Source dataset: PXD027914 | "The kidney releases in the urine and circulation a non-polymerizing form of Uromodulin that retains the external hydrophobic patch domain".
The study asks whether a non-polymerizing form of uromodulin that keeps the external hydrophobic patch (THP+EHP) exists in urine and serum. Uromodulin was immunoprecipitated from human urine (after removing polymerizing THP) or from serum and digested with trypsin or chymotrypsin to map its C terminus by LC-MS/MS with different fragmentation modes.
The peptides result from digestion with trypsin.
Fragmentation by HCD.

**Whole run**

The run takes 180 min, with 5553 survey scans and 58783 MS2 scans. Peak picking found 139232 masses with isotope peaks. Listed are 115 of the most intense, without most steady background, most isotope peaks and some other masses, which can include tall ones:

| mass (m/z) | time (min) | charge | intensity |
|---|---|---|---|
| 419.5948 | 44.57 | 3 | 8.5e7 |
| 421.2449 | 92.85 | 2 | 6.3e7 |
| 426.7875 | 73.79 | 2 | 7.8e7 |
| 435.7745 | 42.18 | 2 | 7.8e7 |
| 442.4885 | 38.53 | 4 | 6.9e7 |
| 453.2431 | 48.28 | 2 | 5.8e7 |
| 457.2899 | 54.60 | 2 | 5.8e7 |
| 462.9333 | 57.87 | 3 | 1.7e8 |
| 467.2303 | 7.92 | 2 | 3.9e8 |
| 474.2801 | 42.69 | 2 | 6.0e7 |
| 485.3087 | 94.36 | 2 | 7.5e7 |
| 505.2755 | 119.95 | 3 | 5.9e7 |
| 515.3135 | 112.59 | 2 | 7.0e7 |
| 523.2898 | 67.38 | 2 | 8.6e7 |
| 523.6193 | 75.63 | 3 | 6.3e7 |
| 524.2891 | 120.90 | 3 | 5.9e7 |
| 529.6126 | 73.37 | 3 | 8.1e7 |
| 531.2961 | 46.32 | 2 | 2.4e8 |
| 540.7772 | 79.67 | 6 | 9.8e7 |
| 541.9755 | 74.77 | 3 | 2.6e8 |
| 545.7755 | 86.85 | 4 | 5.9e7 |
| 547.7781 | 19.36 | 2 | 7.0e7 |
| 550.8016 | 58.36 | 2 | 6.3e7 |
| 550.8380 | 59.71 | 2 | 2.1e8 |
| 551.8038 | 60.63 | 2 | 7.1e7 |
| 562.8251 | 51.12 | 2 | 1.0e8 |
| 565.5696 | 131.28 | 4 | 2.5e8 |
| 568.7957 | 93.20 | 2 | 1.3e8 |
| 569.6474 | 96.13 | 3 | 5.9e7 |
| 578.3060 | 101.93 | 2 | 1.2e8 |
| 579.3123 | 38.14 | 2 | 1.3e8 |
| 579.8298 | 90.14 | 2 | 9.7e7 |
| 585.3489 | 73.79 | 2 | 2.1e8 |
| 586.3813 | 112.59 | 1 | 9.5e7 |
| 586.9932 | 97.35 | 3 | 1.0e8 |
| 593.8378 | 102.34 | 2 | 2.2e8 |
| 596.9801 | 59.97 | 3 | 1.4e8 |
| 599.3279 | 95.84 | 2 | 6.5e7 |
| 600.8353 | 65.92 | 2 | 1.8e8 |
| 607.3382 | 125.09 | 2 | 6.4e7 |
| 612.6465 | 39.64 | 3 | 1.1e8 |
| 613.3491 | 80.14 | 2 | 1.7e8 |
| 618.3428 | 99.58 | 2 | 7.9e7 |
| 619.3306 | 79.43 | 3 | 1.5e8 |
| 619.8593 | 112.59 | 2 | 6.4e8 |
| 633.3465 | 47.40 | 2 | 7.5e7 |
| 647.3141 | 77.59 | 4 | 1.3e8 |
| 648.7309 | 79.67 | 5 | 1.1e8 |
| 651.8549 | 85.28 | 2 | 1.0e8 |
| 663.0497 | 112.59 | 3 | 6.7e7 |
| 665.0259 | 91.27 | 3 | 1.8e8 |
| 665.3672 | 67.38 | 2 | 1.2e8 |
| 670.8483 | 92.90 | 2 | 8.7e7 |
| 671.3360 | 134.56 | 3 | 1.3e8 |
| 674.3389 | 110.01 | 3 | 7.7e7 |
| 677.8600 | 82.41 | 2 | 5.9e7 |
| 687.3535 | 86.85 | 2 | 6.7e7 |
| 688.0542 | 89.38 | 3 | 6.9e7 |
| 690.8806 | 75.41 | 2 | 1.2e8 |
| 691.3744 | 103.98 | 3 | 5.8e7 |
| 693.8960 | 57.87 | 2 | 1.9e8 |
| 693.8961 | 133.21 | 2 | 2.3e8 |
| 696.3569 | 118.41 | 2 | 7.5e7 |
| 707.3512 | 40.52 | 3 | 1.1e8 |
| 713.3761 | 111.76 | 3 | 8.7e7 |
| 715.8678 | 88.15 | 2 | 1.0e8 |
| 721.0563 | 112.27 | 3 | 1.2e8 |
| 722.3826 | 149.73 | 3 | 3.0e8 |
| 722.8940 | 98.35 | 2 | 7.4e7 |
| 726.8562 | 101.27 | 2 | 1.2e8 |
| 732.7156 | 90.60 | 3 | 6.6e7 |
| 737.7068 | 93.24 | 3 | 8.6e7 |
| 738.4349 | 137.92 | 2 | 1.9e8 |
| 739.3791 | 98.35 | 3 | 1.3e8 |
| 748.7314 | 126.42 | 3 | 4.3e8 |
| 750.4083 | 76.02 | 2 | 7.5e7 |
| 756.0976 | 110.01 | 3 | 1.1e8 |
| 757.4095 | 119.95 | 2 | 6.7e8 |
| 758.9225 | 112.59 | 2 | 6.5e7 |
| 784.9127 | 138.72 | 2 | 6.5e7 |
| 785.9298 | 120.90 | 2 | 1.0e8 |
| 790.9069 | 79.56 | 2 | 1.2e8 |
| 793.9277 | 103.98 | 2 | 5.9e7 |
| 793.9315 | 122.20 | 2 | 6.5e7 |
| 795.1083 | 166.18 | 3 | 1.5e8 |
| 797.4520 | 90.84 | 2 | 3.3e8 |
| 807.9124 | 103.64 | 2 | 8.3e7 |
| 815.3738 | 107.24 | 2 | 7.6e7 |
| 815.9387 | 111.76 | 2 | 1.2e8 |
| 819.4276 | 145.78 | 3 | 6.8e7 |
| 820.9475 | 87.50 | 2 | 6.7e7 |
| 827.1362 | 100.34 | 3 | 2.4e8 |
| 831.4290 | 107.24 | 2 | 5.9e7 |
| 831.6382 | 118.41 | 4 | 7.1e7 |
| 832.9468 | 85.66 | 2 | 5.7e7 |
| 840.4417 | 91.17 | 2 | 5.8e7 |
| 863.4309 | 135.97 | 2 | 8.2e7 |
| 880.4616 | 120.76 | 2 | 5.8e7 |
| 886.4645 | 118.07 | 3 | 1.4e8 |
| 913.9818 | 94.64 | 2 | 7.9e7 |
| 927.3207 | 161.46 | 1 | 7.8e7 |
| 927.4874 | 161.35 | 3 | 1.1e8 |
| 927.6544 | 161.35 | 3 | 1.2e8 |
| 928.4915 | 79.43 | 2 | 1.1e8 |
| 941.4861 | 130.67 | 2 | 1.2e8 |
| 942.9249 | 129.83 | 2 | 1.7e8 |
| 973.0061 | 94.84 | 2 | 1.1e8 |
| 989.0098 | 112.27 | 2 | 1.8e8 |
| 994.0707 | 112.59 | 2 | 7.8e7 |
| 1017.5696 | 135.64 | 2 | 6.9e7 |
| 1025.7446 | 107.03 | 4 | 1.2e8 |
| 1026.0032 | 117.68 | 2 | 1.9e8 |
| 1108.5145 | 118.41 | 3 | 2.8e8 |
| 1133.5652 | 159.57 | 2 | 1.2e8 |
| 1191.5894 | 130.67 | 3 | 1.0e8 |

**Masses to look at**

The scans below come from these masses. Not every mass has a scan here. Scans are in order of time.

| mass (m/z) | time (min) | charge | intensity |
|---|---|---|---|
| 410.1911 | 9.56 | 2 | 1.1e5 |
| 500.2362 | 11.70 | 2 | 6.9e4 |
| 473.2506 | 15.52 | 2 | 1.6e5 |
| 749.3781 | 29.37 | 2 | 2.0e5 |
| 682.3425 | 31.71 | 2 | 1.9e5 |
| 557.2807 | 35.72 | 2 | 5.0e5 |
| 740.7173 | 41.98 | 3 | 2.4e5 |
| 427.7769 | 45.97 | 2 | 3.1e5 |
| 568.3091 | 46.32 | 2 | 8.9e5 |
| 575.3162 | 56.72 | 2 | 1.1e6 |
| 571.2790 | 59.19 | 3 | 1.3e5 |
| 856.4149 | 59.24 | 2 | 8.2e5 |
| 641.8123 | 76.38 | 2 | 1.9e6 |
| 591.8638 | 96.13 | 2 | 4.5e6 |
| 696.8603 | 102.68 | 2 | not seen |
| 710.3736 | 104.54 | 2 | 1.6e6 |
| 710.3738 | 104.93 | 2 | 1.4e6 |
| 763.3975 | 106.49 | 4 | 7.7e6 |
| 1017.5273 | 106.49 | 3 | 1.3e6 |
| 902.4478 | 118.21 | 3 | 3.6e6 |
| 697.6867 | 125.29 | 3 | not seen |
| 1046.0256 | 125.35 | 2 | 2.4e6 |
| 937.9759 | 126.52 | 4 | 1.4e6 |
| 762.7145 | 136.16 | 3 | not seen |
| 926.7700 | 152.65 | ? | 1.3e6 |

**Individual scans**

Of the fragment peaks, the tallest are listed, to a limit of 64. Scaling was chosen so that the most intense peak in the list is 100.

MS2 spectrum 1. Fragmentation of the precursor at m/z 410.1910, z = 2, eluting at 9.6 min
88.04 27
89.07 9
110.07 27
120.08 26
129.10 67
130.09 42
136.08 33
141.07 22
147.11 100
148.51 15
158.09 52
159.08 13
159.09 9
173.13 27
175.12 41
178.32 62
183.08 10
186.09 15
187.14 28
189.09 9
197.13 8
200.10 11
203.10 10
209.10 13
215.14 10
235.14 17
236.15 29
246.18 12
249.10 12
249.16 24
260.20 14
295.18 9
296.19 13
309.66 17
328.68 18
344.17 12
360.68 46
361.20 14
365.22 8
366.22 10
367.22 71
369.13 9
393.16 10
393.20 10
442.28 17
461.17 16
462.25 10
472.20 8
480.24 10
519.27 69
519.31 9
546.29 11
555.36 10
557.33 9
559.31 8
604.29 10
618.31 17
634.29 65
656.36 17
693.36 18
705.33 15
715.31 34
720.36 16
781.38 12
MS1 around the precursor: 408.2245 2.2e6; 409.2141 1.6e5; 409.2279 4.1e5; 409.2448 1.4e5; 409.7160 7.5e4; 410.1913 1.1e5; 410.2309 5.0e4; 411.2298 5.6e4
Candidate peptides:
1. NADGTWR (99%)
Annotation: 88.04 (imm(D)), 158.09 (a2), 159.09 (imm(W)), 175.12 (y1), 186.09 (b2), 344.17 (y2-NH3), 361.20 (y2), 462.25 (y3), 519.27 (y4), 634.29 (y5), 705.33 (y6)

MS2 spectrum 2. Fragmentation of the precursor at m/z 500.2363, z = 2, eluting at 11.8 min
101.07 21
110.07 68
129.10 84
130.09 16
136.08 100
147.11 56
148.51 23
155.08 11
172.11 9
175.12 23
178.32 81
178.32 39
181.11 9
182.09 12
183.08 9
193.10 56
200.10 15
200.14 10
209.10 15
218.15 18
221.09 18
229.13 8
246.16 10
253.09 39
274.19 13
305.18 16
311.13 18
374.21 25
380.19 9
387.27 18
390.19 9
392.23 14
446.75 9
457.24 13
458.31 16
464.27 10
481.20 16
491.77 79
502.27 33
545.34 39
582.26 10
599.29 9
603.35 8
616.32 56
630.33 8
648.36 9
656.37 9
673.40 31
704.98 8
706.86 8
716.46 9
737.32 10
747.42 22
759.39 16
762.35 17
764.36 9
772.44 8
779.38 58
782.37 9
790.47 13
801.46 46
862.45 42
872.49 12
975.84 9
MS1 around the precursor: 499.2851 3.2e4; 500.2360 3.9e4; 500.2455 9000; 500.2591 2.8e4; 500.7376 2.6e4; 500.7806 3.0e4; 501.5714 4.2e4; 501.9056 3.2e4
Candidate peptides:
1. GYYNQGAAR (95%)
Annotation: 101.07 (imm(Q)), 136.08 (imm(Y)), 175.12 (y1), 193.10 (a2), 200.10 (GAA internal), 221.09 (b2), 229.13 (y2-NH3), 246.16 (y2), 374.21 (y4), 390.19 (y7++), 502.27 (y5), 599.29 (y6-NH3), 616.32 (y6), 762.35 (y7-NH3), 779.38 (y7)
Likely interfering peptide: HDVETLSAK/2 at m/z 500.26, with 147.11 (y1), 218.15 (y2), 253.09 (b2), 305.18 (y3), 481.20 (b4), 648.36 (y6), 747.42 (y7), 782.37 (b7), 862.45 (y8)

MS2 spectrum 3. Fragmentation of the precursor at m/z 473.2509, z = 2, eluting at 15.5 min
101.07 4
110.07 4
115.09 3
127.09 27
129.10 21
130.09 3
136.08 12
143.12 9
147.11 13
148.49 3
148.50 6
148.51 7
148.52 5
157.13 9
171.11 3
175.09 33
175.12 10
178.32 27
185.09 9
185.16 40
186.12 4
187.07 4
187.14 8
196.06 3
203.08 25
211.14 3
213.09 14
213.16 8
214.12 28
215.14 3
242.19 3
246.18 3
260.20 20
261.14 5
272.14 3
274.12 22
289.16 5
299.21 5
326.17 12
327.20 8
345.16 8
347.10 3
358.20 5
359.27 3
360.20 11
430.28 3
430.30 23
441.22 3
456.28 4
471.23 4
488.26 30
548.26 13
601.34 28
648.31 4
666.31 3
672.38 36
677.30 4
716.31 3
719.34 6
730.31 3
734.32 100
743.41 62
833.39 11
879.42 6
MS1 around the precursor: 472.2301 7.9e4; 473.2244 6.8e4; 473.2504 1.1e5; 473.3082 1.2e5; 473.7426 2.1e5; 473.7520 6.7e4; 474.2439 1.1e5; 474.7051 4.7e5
Candidate peptides:
1. AMAALQANR (50%)
2. AMAAIQANR (50%)
The I/L forms fit the peaks equally well.
Annotation for the leading candidate: 101.07 (imm(Q)), 175.09 (a2), 175.12 (y1), 203.08 (b2), 272.14 (y2-NH3), 274.12 (b3), 289.16 (y2), 345.16 (b4), 360.20 (y3), 471.23 (y4-NH3), 488.26 (y4), 601.34 (y5), 672.38 (y6), 743.41 (y7)
Likely interfering peptide: LVGEC[+57.0215]VNR/2 at m/z 473.74, with 213.16 (b2), 548.26 (y4), 677.30 (y5), 734.32 (y6), 833.39 (y7)

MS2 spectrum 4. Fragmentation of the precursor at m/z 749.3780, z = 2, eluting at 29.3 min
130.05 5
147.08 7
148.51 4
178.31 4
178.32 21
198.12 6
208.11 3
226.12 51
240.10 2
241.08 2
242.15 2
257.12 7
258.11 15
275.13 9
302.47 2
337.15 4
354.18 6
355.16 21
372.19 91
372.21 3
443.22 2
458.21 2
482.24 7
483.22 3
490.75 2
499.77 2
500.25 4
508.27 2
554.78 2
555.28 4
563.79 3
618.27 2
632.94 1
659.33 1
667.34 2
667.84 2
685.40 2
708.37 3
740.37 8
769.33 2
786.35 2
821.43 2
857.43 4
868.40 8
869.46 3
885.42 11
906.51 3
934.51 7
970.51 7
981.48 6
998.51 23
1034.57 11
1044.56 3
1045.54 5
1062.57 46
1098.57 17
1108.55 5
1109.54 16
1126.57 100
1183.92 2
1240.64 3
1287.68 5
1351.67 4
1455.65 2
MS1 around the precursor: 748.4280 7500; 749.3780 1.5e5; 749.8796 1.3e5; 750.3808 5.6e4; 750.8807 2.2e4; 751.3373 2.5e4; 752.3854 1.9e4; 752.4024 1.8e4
Candidate peptides: no reliable match

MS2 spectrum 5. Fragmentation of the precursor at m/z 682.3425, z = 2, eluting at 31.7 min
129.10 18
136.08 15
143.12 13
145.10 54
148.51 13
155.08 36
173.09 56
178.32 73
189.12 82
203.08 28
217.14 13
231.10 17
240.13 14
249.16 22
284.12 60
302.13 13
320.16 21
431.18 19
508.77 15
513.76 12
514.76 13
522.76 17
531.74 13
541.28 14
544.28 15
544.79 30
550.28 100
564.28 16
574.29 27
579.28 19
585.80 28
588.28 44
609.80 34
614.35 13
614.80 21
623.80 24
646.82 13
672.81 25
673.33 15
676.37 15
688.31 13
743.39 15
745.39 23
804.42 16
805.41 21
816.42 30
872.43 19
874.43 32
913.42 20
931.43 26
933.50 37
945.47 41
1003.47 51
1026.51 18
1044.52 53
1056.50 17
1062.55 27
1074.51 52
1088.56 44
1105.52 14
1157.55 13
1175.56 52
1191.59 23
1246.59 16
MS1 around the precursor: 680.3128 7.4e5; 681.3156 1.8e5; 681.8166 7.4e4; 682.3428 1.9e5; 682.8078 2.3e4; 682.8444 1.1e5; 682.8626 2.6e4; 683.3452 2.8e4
Candidate peptides:
1. ATEEKEKDLMAV (99%)
Annotation: 145.10 (a2), 155.08 (b2-H2O), 173.09 (b2), 189.12 (y2), 203.08 (MA internal), 231.10 (TE internal), 284.12 (b3-H2O), 302.13 (b3), 320.16 (y3), 431.18 (b4), 513.76 (b9-H2O++), 522.76 (b9++), 579.28 (b10-H2O++), 588.28 (b10++), 614.80 (b11-H2O++), 623.80 (b11++), 646.82 (y11++), 673.33 (prec-H2O++), 676.37 (y6), 688.31 (b6), 805.41 (y7), 913.42 (b8-H2O), 931.43 (b8), 933.50 (y8), 1026.51 (b9-H2O), 1044.52 (b9), 1062.55 (y9), 1157.55 (b10-H2O), 1175.56 (b10), 1191.59 (y10), 1246.59 (b11)

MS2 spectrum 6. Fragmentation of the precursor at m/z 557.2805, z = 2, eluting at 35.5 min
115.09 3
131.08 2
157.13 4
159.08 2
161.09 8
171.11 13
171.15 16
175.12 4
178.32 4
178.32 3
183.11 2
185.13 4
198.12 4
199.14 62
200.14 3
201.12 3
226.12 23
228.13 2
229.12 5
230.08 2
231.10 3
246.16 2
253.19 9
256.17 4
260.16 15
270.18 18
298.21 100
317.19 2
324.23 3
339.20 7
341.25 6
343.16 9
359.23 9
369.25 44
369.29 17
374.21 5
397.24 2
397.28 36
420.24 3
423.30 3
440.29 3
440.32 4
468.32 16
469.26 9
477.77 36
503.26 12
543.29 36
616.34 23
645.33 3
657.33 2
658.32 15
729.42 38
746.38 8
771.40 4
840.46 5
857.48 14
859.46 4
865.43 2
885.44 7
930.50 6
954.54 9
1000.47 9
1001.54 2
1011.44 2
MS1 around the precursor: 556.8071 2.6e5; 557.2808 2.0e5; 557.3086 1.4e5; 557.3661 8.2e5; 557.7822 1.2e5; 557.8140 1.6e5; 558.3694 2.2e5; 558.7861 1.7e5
Candidate peptides:
1. IDNIDPEAAR (90%)
Annotation: 175.12 (y1), 201.12 (a2), 229.12 (b2), 246.16 (y2), 317.19 (y3), 343.16 (b3), 543.29 (y5), 658.32 (y6), 771.40 (y7), 885.44 (y8), 1000.47 (y9)
Likely interfering peptide: LAALTEQNVR/2 at m/z 557.81, with 185.13 (b2), 256.17 (b3), 369.25 (b4), 645.33 (y5), 746.38 (y6), 859.46 (y7), 930.50 (y8), 1001.54 (y9)

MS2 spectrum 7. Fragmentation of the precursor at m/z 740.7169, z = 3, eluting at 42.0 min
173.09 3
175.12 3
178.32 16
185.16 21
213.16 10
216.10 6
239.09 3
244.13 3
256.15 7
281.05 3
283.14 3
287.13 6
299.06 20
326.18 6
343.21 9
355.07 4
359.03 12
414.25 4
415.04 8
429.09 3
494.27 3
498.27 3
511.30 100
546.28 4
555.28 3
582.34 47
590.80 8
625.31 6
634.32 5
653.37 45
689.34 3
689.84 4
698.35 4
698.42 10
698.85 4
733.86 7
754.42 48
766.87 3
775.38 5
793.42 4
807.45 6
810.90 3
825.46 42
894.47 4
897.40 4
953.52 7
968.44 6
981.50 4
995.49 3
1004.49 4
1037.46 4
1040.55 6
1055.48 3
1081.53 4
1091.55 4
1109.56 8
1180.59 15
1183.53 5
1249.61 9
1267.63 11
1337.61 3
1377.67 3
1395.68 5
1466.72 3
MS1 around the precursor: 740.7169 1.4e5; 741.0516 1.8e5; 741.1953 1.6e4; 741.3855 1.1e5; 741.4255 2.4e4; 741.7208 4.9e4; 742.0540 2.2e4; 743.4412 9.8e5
Candidate peptides:
1. VIDNTLHTSQASQATAAPAPAR (99%)
Annotation: 173.09 (AT internal), 175.12 (y1), 185.16 (a2), 213.16 (b2), 216.10 (NT internal), 244.13 (ATA internal), 256.15 (y5++), 287.13 (SQA internal), 326.18 (y3-NH3), 343.21 (y3), 414.25 (y4), 494.27 (y5-NH3), 511.30 (y5), 546.28 (b10-H2O++), 555.28 (b10++), 582.34 (y6), 590.80 (b11++), 625.31 (b12-H2O++), 634.32 (b12++), 653.37 (y7), 689.34 (b13-H2O++), 689.84 (b13-H2O++ 13C), 698.35 (b13++), 698.85 (b13++ 13C), 733.86 (b14++), 754.42 (y8), 775.38 (b15-H2O++), 793.42 (b7), 807.45 (y9-H2O), 810.90 (b16-H2O++), 825.46 (y9), 894.47 (b8), 953.52 (y10), 981.50 (b9), 995.49 (y20-H2O++), 1004.49 (y20++), 1040.55 (y11), 1091.55 (b10-H2O), 1109.56 (b10), 1180.59 (b11), 1249.61 (b12-H2O), 1267.63 (b12), 1377.67 (b13-H2O), 1395.68 (b13), 1466.72 (b14)

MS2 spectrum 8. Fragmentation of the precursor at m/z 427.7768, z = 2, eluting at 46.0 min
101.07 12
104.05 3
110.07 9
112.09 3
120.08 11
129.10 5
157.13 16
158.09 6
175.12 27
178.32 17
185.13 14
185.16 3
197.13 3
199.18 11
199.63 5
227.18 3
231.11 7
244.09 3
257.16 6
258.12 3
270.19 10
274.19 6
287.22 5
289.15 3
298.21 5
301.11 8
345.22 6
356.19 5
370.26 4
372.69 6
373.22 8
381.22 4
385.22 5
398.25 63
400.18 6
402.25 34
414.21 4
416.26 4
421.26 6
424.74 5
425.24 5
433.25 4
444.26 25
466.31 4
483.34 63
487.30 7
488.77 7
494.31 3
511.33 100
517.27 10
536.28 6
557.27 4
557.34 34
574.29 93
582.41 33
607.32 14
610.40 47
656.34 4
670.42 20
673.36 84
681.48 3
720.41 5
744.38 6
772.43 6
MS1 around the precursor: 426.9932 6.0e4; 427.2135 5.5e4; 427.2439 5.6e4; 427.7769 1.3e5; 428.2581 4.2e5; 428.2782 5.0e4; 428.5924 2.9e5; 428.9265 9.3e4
Candidate peptides:
1. ALILAPTR (70%)
2. ALIIAPTR (10%)
The I/L forms fit the peaks equally well.
Annotation for the leading candidate: 112.09 (imm(R-NH3)), 157.13 (a2), 158.09 (y1-NH3), 175.12 (y1), 185.13 (b2), 298.21 (b3), 356.19 (y3-NH3), 373.22 (y3), 444.26 (y4), 557.34 (y5), 670.42 (y6)
Likely interfering peptide: RLQLVVGDQVR/3 at m/z 428.26, with 270.19 (b2), 274.19 (y2), 398.25 (b3), 402.25 (y3), 511.33 (b4), 517.27 (y4), 574.29 (y5), 610.40 (b5), 673.36 (y6), 772.43 (y7)

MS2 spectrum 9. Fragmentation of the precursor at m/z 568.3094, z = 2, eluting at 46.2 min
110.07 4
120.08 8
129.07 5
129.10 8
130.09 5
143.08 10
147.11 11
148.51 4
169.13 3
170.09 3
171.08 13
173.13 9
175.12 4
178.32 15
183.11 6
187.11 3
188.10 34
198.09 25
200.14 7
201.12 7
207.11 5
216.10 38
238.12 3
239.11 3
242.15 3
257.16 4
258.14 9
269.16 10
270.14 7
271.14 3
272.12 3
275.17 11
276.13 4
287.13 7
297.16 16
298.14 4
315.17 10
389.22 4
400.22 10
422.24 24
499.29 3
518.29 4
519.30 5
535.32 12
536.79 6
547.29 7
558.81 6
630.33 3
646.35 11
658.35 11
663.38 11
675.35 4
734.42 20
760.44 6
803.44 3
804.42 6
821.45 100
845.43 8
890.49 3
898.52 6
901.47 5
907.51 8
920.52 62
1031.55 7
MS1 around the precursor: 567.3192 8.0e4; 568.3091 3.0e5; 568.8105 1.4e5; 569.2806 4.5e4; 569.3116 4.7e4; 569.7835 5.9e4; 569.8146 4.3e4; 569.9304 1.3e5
Candidate peptides:
1. NTVSAQLFQK (99%)
Annotation: 120.08 (imm(F)), 129.10 (y1-H2O), 130.09 (y1-NH3), 147.11 (y1), 173.13 (TV-CO internal), 183.11 (TV-H2O internal), 187.11 (VS internal), 188.10 (a2), 198.09 (b2-H2O), 201.12 (TV internal), 216.10 (b2), 242.15 (QL internal), 257.16 (y2-H2O), 258.14 (y2-NH3), 275.17 (y2), 276.13 (FQ internal), 287.13 (SAQ internal), 297.16 (b3-H2O), 298.14 (b3-NH3), 315.17 (b3), 389.22 (QLF internal), 400.22 (SAQL internal), 422.24 (y3), 518.29 (y4-NH3), 535.32 (y4), 646.35 (y5-NH3), 663.38 (y5), 734.42 (y6), 803.44 (y7-H2O), 804.42 (y7-NH3), 821.45 (y7), 920.52 (y8)

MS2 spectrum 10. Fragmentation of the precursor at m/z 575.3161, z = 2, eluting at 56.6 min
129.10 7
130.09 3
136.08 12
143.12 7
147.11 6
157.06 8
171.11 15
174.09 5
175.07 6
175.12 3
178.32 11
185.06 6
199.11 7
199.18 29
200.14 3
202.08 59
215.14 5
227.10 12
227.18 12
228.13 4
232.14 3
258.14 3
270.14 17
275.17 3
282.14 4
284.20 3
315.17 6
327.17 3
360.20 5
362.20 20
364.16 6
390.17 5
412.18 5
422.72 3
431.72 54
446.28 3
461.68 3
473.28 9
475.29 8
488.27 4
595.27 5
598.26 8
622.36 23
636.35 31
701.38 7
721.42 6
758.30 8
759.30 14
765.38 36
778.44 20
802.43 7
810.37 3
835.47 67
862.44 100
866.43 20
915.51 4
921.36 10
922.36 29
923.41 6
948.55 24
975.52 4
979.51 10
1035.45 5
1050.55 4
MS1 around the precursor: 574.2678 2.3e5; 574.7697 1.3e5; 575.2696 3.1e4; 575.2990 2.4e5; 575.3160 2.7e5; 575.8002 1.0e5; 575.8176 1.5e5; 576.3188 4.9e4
Candidate peptides:
1. SNLGGVFISQK (99%)
Annotation: 129.10 (y1-H2O), 130.09 (y1-NH3), 147.11 (y1), 174.09 (a2), 185.06 (b2-NH3), 202.08 (b2), 228.13 (LGG internal), 258.14 (y2-NH3), 275.17 (y2), 315.17 (b3), 362.20 (y3), 412.18 (b5-NH3), 475.29 (y4), 622.36 (y5), 721.42 (y6), 778.44 (y7), 835.47 (y8), 948.55 (y9)
Likely interfering peptide: SSLPEYLQGR/2 at m/z 575.30, with 175.07 (b2), 175.12 (y1), 232.14 (y2), 360.20 (y3), 473.28 (y4), 636.35 (y5), 765.38 (y6), 862.44 (y7), 975.52 (y8)

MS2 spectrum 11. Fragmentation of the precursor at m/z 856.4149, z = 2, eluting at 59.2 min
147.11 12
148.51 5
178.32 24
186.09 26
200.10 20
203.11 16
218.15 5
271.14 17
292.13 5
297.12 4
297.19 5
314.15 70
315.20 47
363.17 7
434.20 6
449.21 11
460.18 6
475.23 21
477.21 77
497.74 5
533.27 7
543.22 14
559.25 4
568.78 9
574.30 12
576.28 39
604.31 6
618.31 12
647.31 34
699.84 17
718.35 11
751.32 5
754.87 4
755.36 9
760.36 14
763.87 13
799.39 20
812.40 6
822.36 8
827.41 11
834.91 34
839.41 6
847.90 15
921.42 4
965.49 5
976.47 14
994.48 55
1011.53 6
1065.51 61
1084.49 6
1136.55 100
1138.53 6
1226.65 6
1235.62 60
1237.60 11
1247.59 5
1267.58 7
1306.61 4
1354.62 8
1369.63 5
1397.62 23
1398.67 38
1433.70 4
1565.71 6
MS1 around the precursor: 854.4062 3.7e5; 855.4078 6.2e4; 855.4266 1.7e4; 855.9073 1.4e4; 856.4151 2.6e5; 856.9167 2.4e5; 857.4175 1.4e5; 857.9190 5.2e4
Candidate peptides:
1. [+43.0058]-AAQYVAAHPGEVC[+57.0215]PAK (90%)
Annotation: 147.11 (y1), 186.09 (b2), 200.10 (AQ internal), 218.15 (y2), 292.13 (QY internal), 297.12 (b3-NH3), 297.19 (y3-H2O), 314.15 (b3), 315.20 (y3), 363.17 (AQY internal), 449.21 (a4), 460.18 (b4-NH3), 475.23 (y4), 477.21 (b4), 497.74 (y9++), 543.22 (PGEVC[+57.0215] internal), 559.25 (b5-NH3), 568.78 (y11++), 574.30 (y5), 576.28 (b5), 618.31 (y12++), 647.31 (b6), 699.84 (y13++), 718.35 (b7), 754.87 (y14-H2O++), 755.36 (y14-NH3++), 760.36 (y7), 763.87 (y14++), 799.39 (y15++), 839.41 (y8-H2O), 847.90 (prec-NH3++), 976.47 (y9-H2O), 994.48 (y9), 1065.51 (y10), 1136.55 (y11), 1138.53 (b11), 1235.62 (y12), 1237.60 (b12), 1369.63 (a13), 1397.62 (b13), 1398.67 (y13), 1565.71 (b15)

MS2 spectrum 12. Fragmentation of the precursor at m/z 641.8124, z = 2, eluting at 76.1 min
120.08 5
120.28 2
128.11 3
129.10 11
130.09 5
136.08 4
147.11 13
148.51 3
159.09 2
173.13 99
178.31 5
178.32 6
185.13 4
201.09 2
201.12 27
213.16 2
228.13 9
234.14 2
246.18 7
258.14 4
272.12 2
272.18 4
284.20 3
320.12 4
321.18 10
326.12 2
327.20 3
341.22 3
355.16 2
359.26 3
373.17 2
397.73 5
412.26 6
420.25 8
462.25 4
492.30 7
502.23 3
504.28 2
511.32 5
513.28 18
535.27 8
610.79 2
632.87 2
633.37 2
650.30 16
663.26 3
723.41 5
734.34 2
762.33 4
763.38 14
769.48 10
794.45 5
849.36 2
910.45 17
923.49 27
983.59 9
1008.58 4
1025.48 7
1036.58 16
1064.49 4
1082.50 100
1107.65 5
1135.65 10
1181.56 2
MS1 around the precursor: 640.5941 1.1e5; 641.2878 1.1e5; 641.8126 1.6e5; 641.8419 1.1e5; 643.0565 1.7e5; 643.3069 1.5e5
Candidate peptides:
1. TVGDFIDDVSSK (99%)
Annotation: 120.08 (imm(F)), 129.10 (y1-H2O), 130.09 (y1-NH3), 147.11 (y1), 173.13 (a2), 201.12 (b2), 234.14 (y2), 258.14 (b3), 272.12 (VGD internal), 320.12 (GDF internal), 321.18 (y3), 355.16 (b4-H2O), 373.17 (b4), 420.25 (y4), 502.23 (b5-H2O), 535.27 (y5), 650.30 (y6), 763.38 (y7), 910.45 (y8), 1025.48 (y9), 1064.49 (y10-H2O), 1082.50 (y10), 1181.56 (y11)

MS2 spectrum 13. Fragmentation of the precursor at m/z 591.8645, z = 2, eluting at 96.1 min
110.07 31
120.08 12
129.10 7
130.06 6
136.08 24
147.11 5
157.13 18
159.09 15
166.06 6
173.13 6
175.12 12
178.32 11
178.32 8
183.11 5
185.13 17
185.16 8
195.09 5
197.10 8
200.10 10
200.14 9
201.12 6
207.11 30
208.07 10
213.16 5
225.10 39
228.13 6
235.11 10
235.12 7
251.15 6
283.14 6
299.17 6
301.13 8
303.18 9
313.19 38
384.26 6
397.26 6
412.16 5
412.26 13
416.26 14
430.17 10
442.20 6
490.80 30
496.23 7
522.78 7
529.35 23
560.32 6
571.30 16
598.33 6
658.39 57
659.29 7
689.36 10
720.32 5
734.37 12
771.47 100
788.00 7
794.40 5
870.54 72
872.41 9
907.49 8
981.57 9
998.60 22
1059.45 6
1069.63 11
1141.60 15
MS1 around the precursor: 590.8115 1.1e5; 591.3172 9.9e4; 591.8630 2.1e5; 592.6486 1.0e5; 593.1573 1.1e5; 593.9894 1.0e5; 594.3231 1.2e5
Candidate peptides:
1. LAQVIELLQR (99%)
Annotation: 157.13 (a2), 175.12 (y1), 185.13 (b2), 185.16 (VI-CO internal), 200.10 (AQ internal), 200.14 (QV-CO internal), 213.16 (VI internal), 228.13 (QV internal), 299.17 (AQV internal), 303.18 (y2), 313.19 (b3), 384.26 (a4), 412.26 (b4), 416.26 (y3), 490.80 (y8-H2O++), 529.35 (y4), 658.39 (y5), 771.47 (y6), 870.54 (y7), 981.57 (y8-NH3), 998.60 (y8), 1069.63 (y9)
Likely interfering peptide: SHPNFHYVEGDISIHTEWIEYHIK/5 at m/z 591.09, with 147.11 (y1), 225.10 (b2), 397.26 (y3), 560.32 (y4), 689.36 (y5), 720.32 (b6)

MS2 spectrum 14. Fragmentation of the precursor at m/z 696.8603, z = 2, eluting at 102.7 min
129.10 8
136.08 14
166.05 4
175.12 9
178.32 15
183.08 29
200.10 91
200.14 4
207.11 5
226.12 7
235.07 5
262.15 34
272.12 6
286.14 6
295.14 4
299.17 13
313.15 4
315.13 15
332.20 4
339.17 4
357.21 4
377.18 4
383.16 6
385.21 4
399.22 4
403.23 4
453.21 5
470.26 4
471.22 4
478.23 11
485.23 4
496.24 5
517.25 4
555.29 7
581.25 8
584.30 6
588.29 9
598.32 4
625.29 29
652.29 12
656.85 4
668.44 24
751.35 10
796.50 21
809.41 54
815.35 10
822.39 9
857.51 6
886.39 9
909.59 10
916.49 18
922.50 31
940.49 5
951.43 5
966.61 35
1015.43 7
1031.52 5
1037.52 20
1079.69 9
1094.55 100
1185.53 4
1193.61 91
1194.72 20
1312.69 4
Candidate peptides:
1. AQVGDLLAFTDSR (99%)
Annotation: 175.12 (y1), 183.08 (b2-NH3), 200.10 (b2), 262.15 (y2), 272.12 (VGD internal), 286.14 (GDL internal), 299.17 (b3), 332.20 (LAF internal), 339.17 (b4-NH3), 377.18 (y3), 385.21 (VGDL internal), 399.22 (GDLL internal), 453.21 (b5-H2O), 471.22 (b5), 478.23 (y4), 584.30 (b6), 625.29 (y5), 809.41 (y7), 922.50 (y8), 1037.52 (y9), 1094.55 (y10), 1193.61 (y11)
Likely interfering peptide: AQDLGIQPLAVIR/2 at m/z 697.42, with 315.13 (b3), 485.23 (b5), 598.32 (b6), 668.44 (y6), 796.50 (y7), 909.59 (y8), 966.61 (y9), 1079.69 (y10), 1194.72 (y11)

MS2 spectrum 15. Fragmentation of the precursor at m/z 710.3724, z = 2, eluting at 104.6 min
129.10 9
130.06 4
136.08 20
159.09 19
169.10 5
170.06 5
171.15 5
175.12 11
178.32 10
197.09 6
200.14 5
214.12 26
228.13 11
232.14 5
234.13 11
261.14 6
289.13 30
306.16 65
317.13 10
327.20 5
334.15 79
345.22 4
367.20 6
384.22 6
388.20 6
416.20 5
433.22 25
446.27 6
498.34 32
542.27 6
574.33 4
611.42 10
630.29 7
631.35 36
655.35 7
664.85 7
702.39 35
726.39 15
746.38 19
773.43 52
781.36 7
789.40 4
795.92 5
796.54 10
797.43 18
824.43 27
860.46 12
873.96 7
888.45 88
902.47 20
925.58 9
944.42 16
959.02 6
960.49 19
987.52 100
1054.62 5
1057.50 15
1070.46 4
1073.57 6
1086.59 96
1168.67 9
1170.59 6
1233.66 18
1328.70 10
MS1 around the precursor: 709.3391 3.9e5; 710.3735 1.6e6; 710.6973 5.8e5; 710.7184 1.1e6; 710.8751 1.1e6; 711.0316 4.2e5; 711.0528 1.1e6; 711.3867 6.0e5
Candidate peptides:
1. WFVVDAAGQTLGR (99%)
Annotation: 159.09 (imm(W)), 175.12 (y1), 232.14 (y2), 306.16 (a2), 334.15 (b2), 345.22 (y3), 433.22 (b3), 446.27 (y4), 574.33 (y5), 631.35 (y6), 702.39 (y7), 773.43 (y8), 789.40 (b7), 888.45 (y9), 987.52 (y10), 1057.50 (b10-H2O), 1086.59 (y11), 1170.59 (b11-H2O), 1233.66 (y12)

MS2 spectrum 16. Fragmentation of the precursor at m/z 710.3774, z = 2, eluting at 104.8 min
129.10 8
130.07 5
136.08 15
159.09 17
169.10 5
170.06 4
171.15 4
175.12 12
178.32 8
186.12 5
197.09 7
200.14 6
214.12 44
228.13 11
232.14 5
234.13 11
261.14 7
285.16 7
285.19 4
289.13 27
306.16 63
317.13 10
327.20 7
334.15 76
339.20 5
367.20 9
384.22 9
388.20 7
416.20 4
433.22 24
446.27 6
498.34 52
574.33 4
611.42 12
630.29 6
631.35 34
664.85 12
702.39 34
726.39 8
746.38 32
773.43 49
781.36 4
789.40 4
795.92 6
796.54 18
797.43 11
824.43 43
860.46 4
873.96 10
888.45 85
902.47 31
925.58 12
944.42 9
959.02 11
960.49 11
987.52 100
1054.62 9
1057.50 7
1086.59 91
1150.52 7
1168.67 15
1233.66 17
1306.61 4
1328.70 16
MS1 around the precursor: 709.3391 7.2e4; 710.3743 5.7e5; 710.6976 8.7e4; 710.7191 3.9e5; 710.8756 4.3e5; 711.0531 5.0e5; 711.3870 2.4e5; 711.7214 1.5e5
The same precursor as scan 15 and at about the same time. The peaks in common include that scan's y5, y6, y7, y8, y9, y10, y11 and y12.
Candidate peptides:
1. WFVVDAAGQTLGR (90%)
Annotation: 159.09 (imm(W)), 175.12 (y1), 232.14 (y2), 306.16 (a2), 334.15 (b2), 433.22 (b3), 446.27 (y4), 574.33 (y5), 631.35 (y6), 702.39 (y7), 773.43 (y8), 789.40 (b7), 888.45 (y9), 987.52 (y10), 1057.50 (b10-H2O), 1086.59 (y11), 1233.66 (y12)

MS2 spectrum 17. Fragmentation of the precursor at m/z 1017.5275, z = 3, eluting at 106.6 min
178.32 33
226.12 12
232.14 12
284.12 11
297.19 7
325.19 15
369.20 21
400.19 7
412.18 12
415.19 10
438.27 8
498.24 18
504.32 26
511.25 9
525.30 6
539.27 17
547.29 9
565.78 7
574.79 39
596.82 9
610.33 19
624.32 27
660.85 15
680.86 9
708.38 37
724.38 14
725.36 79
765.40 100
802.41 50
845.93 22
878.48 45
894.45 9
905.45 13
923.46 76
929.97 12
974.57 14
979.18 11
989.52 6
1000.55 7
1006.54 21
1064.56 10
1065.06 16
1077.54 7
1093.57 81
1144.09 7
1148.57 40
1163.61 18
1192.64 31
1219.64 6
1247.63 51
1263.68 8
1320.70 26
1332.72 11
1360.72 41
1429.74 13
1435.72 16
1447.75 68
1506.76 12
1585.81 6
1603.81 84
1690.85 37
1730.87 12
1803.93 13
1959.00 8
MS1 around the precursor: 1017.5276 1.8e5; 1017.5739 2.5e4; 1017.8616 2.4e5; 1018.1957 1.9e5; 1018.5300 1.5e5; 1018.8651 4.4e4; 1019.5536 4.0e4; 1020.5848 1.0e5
Candidate peptides:
1. DGARPLDPTPGAVLSPADGAVSQLGPIEHGR (99%)
Annotation: 226.12 (PGA internal), 232.14 (y2), 284.12 (PAD internal), 325.19 (PGAV internal), 369.20 (y3), 400.19 (b4), 412.18 (PADGA internal), 438.27 (PGAVL internal), 498.24 (y4), 511.25 (PADGAV internal), 525.30 (PGAVLS internal), 539.27 (b11++), 547.29 (y10++), 565.78 (b12-H2O++), 574.79 (b12++), 596.82 (y11++), 610.33 (b6), 624.32 (b13++), 660.85 (y13++), 680.86 (b14++), 708.38 (y6), 724.38 (b15++), 725.36 (b7), 765.40 (y7), 802.41 (y16++), 845.93 (y17++), 878.48 (y8), 894.45 (b19++), 905.45 (b9-H2O), 923.46 (b9), 929.97 (b20++), 979.18 (y30+++), 989.52 (y9-NH3), 1006.54 (y9), 1064.56 (y22++), 1065.06 (y22++ 13C), 1077.54 (b11), 1093.57 (y10), 1148.57 (b12), 1163.61 (y24++), 1192.64 (y11), 1219.64 (a13), 1247.63 (b13), 1263.68 (y12), 1320.70 (y13), 1332.72 (a14), 1360.72 (b14), 1429.74 (b15-H2O), 1435.72 (y14), 1447.75 (b15), 1506.76 (y15), 1585.81 (y16-H2O), 1603.81 (y16), 1690.85 (y17), 1730.87 (b18), 1803.93 (y18)

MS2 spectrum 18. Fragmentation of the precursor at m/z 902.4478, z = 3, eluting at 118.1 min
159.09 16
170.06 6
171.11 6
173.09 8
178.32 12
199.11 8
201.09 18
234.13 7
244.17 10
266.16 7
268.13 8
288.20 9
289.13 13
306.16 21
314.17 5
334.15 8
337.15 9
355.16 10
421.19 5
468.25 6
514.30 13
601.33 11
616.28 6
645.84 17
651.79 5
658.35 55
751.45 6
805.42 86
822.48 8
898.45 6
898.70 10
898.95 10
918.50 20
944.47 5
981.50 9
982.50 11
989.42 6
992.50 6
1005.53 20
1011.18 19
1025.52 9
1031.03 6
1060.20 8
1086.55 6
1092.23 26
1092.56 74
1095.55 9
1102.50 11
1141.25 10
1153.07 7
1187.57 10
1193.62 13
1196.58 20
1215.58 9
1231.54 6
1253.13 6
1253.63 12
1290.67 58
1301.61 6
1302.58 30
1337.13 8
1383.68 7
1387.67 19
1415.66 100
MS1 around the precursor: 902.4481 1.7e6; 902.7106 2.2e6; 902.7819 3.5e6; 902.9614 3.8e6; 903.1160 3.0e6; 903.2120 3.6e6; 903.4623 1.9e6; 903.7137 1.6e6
Candidate peptides:
1. AEISDEVTDRDALPTSSLFGSPELR (99%)
Annotation: 171.11 (PT-CO internal), 173.09 (a2), 199.11 (PT internal), 201.09 (b2), 288.20 (y2), 314.17 (b3), 514.30 (y4), 601.33 (y5), 616.28 (b11++), 645.84 (y12++), 651.79 (b12++), 658.35 (y6), 805.42 (y7), 918.50 (y8), 981.50 (y18++), 1005.53 (y9), 1031.03 (y19++), 1086.55 (y20-H2O++), 1092.56 (y10), 1095.55 (y20++), 1153.07 (y21++), 1193.62 (y11), 1196.58 (y22++), 1231.54 (b11), 1253.13 (y23++), 1253.63 (y23++ 13C), 1290.67 (y12), 1302.58 (b12), 1387.67 (a13), 1415.66 (b13)

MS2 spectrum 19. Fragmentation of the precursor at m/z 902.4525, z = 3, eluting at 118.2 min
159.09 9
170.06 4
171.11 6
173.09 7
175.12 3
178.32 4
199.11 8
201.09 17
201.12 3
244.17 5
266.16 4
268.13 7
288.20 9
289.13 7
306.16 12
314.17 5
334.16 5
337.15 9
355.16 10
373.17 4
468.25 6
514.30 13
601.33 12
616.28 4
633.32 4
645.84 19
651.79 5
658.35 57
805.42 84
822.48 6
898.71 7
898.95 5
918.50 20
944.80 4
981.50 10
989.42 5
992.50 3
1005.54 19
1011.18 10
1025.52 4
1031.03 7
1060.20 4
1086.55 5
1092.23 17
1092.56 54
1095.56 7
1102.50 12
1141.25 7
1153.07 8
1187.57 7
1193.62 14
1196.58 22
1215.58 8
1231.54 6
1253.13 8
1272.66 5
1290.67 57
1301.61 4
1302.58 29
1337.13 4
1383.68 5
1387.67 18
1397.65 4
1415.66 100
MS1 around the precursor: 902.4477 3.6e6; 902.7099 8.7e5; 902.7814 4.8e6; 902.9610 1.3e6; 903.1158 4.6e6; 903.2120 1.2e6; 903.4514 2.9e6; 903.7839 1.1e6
The same precursor as scan 18 and at about the same time. Shared peaks include that scan's y12, y12++, y18++, y19++, y20++, y21++, y22++ and y23++.
Candidate peptides:
1. AEISDEVTDRDALPTSSLFGSPELR (90%)
Annotation: 171.11 (PT-CO internal), 173.09 (a2), 175.12 (y1), 199.11 (PT internal), 201.09 (b2), 201.12 (IS internal), 288.20 (y2), 314.17 (b3), 373.17 (PTSS internal), 514.30 (y4), 601.33 (y5), 616.28 (b11++), 633.32 (PTSSLF internal), 645.84 (y12++), 651.79 (b12++), 658.35 (y6), 805.42 (y7), 918.50 (y8), 981.50 (y18++), 1005.54 (y9), 1031.03 (y19++), 1086.55 (y20-H2O++), 1092.56 (y10), 1095.56 (y20++), 1153.07 (y21++), 1187.57 (y22-H2O++), 1193.62 (y11), 1196.58 (y22++), 1231.54 (b11), 1253.13 (y23++), 1272.66 (y12-H2O), 1290.67 (y12), 1302.58 (b12), 1387.67 (a13), 1397.65 (b13-H2O), 1415.66 (b13)

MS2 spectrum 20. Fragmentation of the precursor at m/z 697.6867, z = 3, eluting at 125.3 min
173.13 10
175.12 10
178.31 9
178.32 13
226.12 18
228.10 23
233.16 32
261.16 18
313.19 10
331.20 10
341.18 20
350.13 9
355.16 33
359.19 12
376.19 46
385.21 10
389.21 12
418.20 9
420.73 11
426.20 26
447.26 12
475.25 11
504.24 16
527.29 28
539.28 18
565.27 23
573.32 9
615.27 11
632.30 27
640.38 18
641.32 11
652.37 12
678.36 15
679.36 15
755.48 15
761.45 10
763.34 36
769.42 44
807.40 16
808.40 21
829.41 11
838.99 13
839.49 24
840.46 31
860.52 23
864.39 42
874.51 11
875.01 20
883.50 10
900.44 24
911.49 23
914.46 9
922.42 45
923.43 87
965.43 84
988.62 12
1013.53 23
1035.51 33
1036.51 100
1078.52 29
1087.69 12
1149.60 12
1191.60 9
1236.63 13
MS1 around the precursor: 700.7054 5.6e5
Candidate peptides:
1. FLDVPQEALITTMQDNQK (99%)
Annotation: 233.16 (a2), 261.16 (b2), 355.16 (PQE internal), 376.19 (b3), 389.21 (y3), 426.20 (PQEA internal), 447.26 (a4), 475.25 (b4), 504.24 (y4), 539.28 (PQEAL internal), 615.27 (y5-NH3), 632.30 (y5), 652.37 (PQEALI internal), 763.34 (y6), 829.41 (b7), 864.39 (y7), 900.44 (b8), 965.43 (y8), 1013.53 (b9), 1078.52 (y9), 1191.60 (y10)
Likely interfering peptide: REQIIEAAQAGVNGYVVKPFTALALK/4 at m/z 697.40, with 527.29 (b4), 640.38 (b5), 769.42 (b6), 840.46 (b7), 860.52 (y8), 911.49 (b8), 988.62 (y9), 1087.69 (y10)

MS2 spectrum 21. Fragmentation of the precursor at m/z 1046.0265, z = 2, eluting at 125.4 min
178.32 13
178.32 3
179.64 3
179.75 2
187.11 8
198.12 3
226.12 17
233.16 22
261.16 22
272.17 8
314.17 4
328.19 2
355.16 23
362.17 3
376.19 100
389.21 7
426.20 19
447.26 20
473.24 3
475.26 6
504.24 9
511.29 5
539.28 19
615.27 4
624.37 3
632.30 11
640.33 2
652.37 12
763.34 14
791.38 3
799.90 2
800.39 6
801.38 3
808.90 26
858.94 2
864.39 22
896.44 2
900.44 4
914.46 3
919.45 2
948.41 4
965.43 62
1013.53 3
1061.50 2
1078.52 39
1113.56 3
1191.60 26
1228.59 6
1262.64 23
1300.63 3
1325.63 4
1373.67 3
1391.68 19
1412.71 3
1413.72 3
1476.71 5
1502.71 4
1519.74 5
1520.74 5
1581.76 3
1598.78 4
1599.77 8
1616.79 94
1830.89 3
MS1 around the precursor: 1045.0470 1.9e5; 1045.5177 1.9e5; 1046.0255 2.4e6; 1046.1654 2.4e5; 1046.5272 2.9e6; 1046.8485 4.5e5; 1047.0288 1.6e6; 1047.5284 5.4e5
The same neutral mass as scan 20, in a different charge state and at about the same time. Recurring here: scan 20's y3, y4, y5, y6, y7, y8, y9 and y10.
Candidate peptides:
1. FLDVPQEALITTMQDNQK (99%)
Annotation: 198.12 (PQ-CO internal), 226.12 (PQ internal), 233.16 (a2), 261.16 (b2), 314.17 (EAL internal), 328.19 (LDV internal), 355.16 (PQE internal), 376.19 (b3), 389.21 (y3), 426.20 (PQEA internal), 447.26 (a4), 475.26 (b4), 504.24 (y4), 539.28 (PQEAL internal), 615.27 (y5-NH3), 632.30 (y5), 652.37 (PQEALI internal), 763.34 (y6), 799.90 (y14-H2O++), 800.39 (y14-NH3++), 808.90 (y14++), 864.39 (y7), 900.44 (b8), 948.41 (y8-NH3), 965.43 (y8), 1013.53 (b9), 1061.50 (y9-NH3), 1078.52 (y9), 1191.60 (y10), 1262.64 (y11), 1373.67 (y12-H2O), 1391.68 (y12), 1502.71 (y13-NH3), 1519.74 (y13), 1520.74 (y13 13C), 1598.78 (y14-H2O), 1599.77 (y14-NH3), 1616.79 (y14), 1830.89 (y16)

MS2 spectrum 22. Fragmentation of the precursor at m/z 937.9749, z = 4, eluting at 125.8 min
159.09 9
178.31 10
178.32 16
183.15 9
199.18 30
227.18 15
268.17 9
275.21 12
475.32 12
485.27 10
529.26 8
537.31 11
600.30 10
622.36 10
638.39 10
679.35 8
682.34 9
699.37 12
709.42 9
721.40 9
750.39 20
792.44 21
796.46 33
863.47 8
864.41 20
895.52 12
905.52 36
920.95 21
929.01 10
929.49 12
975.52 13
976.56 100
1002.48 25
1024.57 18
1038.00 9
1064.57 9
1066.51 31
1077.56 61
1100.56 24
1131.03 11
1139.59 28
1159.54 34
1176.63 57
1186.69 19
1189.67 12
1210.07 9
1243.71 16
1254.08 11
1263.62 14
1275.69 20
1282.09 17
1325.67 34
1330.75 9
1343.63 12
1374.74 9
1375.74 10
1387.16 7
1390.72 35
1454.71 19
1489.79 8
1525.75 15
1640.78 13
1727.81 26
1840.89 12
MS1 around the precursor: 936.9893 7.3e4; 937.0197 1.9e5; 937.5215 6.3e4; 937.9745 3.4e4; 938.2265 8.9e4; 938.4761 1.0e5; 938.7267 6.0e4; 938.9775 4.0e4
Candidate peptides:
1. LINSGVHAIAPLGSTGEGAYLSDAEWDEVSAYSIKK (99%)
Annotation: 159.09 (imm(W)), 199.18 (a2), 227.18 (b2), 268.17 (PLG internal), 275.21 (y2), 475.32 (y4), 485.27 (b5), 537.31 (b11++), 622.36 (b13++), 638.39 (y5), 709.42 (y6), 721.40 (b7), 792.44 (b8), 796.46 (y7), 864.41 (y15++), 895.52 (y8), 905.52 (b9), 920.95 (y16++), 976.56 (b10), 1002.48 (y17++), 1024.57 (y9), 1038.00 (y18++), 1066.51 (y19++), 1131.03 (y20++), 1139.59 (y10), 1159.54 (y21++), 1186.69 (b12), 1210.07 (y22++), 1243.71 (b13), 1282.09 (y24++), 1325.67 (y11), 1330.75 (b14), 1387.16 (y26++), 1454.71 (y12), 1525.75 (y13), 1640.78 (y14), 1727.81 (y15), 1840.89 (y16)

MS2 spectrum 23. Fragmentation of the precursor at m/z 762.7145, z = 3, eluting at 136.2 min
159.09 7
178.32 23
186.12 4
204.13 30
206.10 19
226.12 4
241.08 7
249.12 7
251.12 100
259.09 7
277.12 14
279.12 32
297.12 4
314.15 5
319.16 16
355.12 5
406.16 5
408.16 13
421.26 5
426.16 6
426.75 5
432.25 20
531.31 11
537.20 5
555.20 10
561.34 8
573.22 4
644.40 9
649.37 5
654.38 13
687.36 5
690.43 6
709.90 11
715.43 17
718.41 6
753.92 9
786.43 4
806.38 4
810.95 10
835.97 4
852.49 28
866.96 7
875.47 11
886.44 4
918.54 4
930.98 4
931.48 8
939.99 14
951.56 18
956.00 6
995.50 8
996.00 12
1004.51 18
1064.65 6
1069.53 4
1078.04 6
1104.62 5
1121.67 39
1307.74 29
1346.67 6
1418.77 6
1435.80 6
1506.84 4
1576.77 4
Candidate peptides:
1. MFEEENAQWGLVHALVLDGK (99%)
Annotation: 159.09 (imm(W)), 186.12 (y2-H2O), 204.13 (y2), 241.08 (EE-H2O internal), 249.12 (FE-CO internal), 251.12 (a2), 259.09 (EE internal), 277.12 (FE internal), 279.12 (b2), 314.15 (NAQ internal), 319.16 (y3), 406.16 (FEE internal), 408.16 (b3), 421.26 (LVHA internal), 426.75 (y8++), 432.25 (y4), 531.31 (y5), 537.20 (b4), 561.34 (y11++), 644.40 (y6), 654.38 (y12++), 709.90 (y13-NH3++), 715.43 (y7), 718.41 (y13++), 753.92 (y14++), 810.95 (y15++), 852.49 (y8), 866.96 (y16-NH3++), 875.47 (y16++), 930.98 (y17-H2O++), 931.48 (y17-NH3++), 939.99 (y17++), 951.56 (y9), 995.50 (y18-H2O++), 996.00 (y18-NH3++), 1004.51 (y18++), 1064.65 (y10), 1069.53 (y19-NH3++), 1078.04 (y19++), 1121.67 (y11), 1307.74 (y12), 1418.77 (y13-NH3), 1435.80 (y13), 1506.84 (y14)

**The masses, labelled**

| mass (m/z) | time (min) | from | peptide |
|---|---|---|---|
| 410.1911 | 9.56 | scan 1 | NADGTWR |
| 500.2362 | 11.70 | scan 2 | GYYNQGAAR |
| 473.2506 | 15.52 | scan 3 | AMAALQANR (I or L uncertain) |
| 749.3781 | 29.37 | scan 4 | not assigned |
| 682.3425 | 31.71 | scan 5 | ATEEKEKDLMAV |
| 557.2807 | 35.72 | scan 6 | IDNIDPEAAR |
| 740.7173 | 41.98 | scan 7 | VIDNTLHTSQASQATAAPAPAR |
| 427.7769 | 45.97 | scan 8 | ALILAPTR (uncertain) |
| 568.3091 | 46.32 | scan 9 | NTVSAQLFQK |
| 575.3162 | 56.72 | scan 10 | SNLGGVFISQK |
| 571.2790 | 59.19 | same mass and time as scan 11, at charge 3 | [+43.0058]-AAQYVAAHPGEVC[+57.0215]PAK |
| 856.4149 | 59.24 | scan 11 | [+43.0058]-AAQYVAAHPGEVC[+57.0215]PAK |
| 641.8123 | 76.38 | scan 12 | TVGDFIDDVSSK |
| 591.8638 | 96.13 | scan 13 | LAQVIELLQR |
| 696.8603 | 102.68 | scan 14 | AQVGDLLAFTDSR |
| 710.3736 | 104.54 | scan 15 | WFVVDAAGQTLGR |
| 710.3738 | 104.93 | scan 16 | WFVVDAAGQTLGR |
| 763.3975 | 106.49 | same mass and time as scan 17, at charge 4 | DGARPLDPTPGAVLSPADGAVSQLGPIEHGR |
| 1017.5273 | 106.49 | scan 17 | DGARPLDPTPGAVLSPADGAVSQLGPIEHGR |
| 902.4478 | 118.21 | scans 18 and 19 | AEISDEVTDRDALPTSSLFGSPELR |
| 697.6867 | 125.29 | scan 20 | FLDVPQEALITTMQDNQK |
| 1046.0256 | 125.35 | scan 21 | FLDVPQEALITTMQDNQK |
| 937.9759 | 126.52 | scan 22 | LINSGVHAIAPLGSTGEGAYLSDAEWDEVSAYSIKK |
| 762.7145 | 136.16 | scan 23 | MFEEENAQWGLVHALVLDGK |
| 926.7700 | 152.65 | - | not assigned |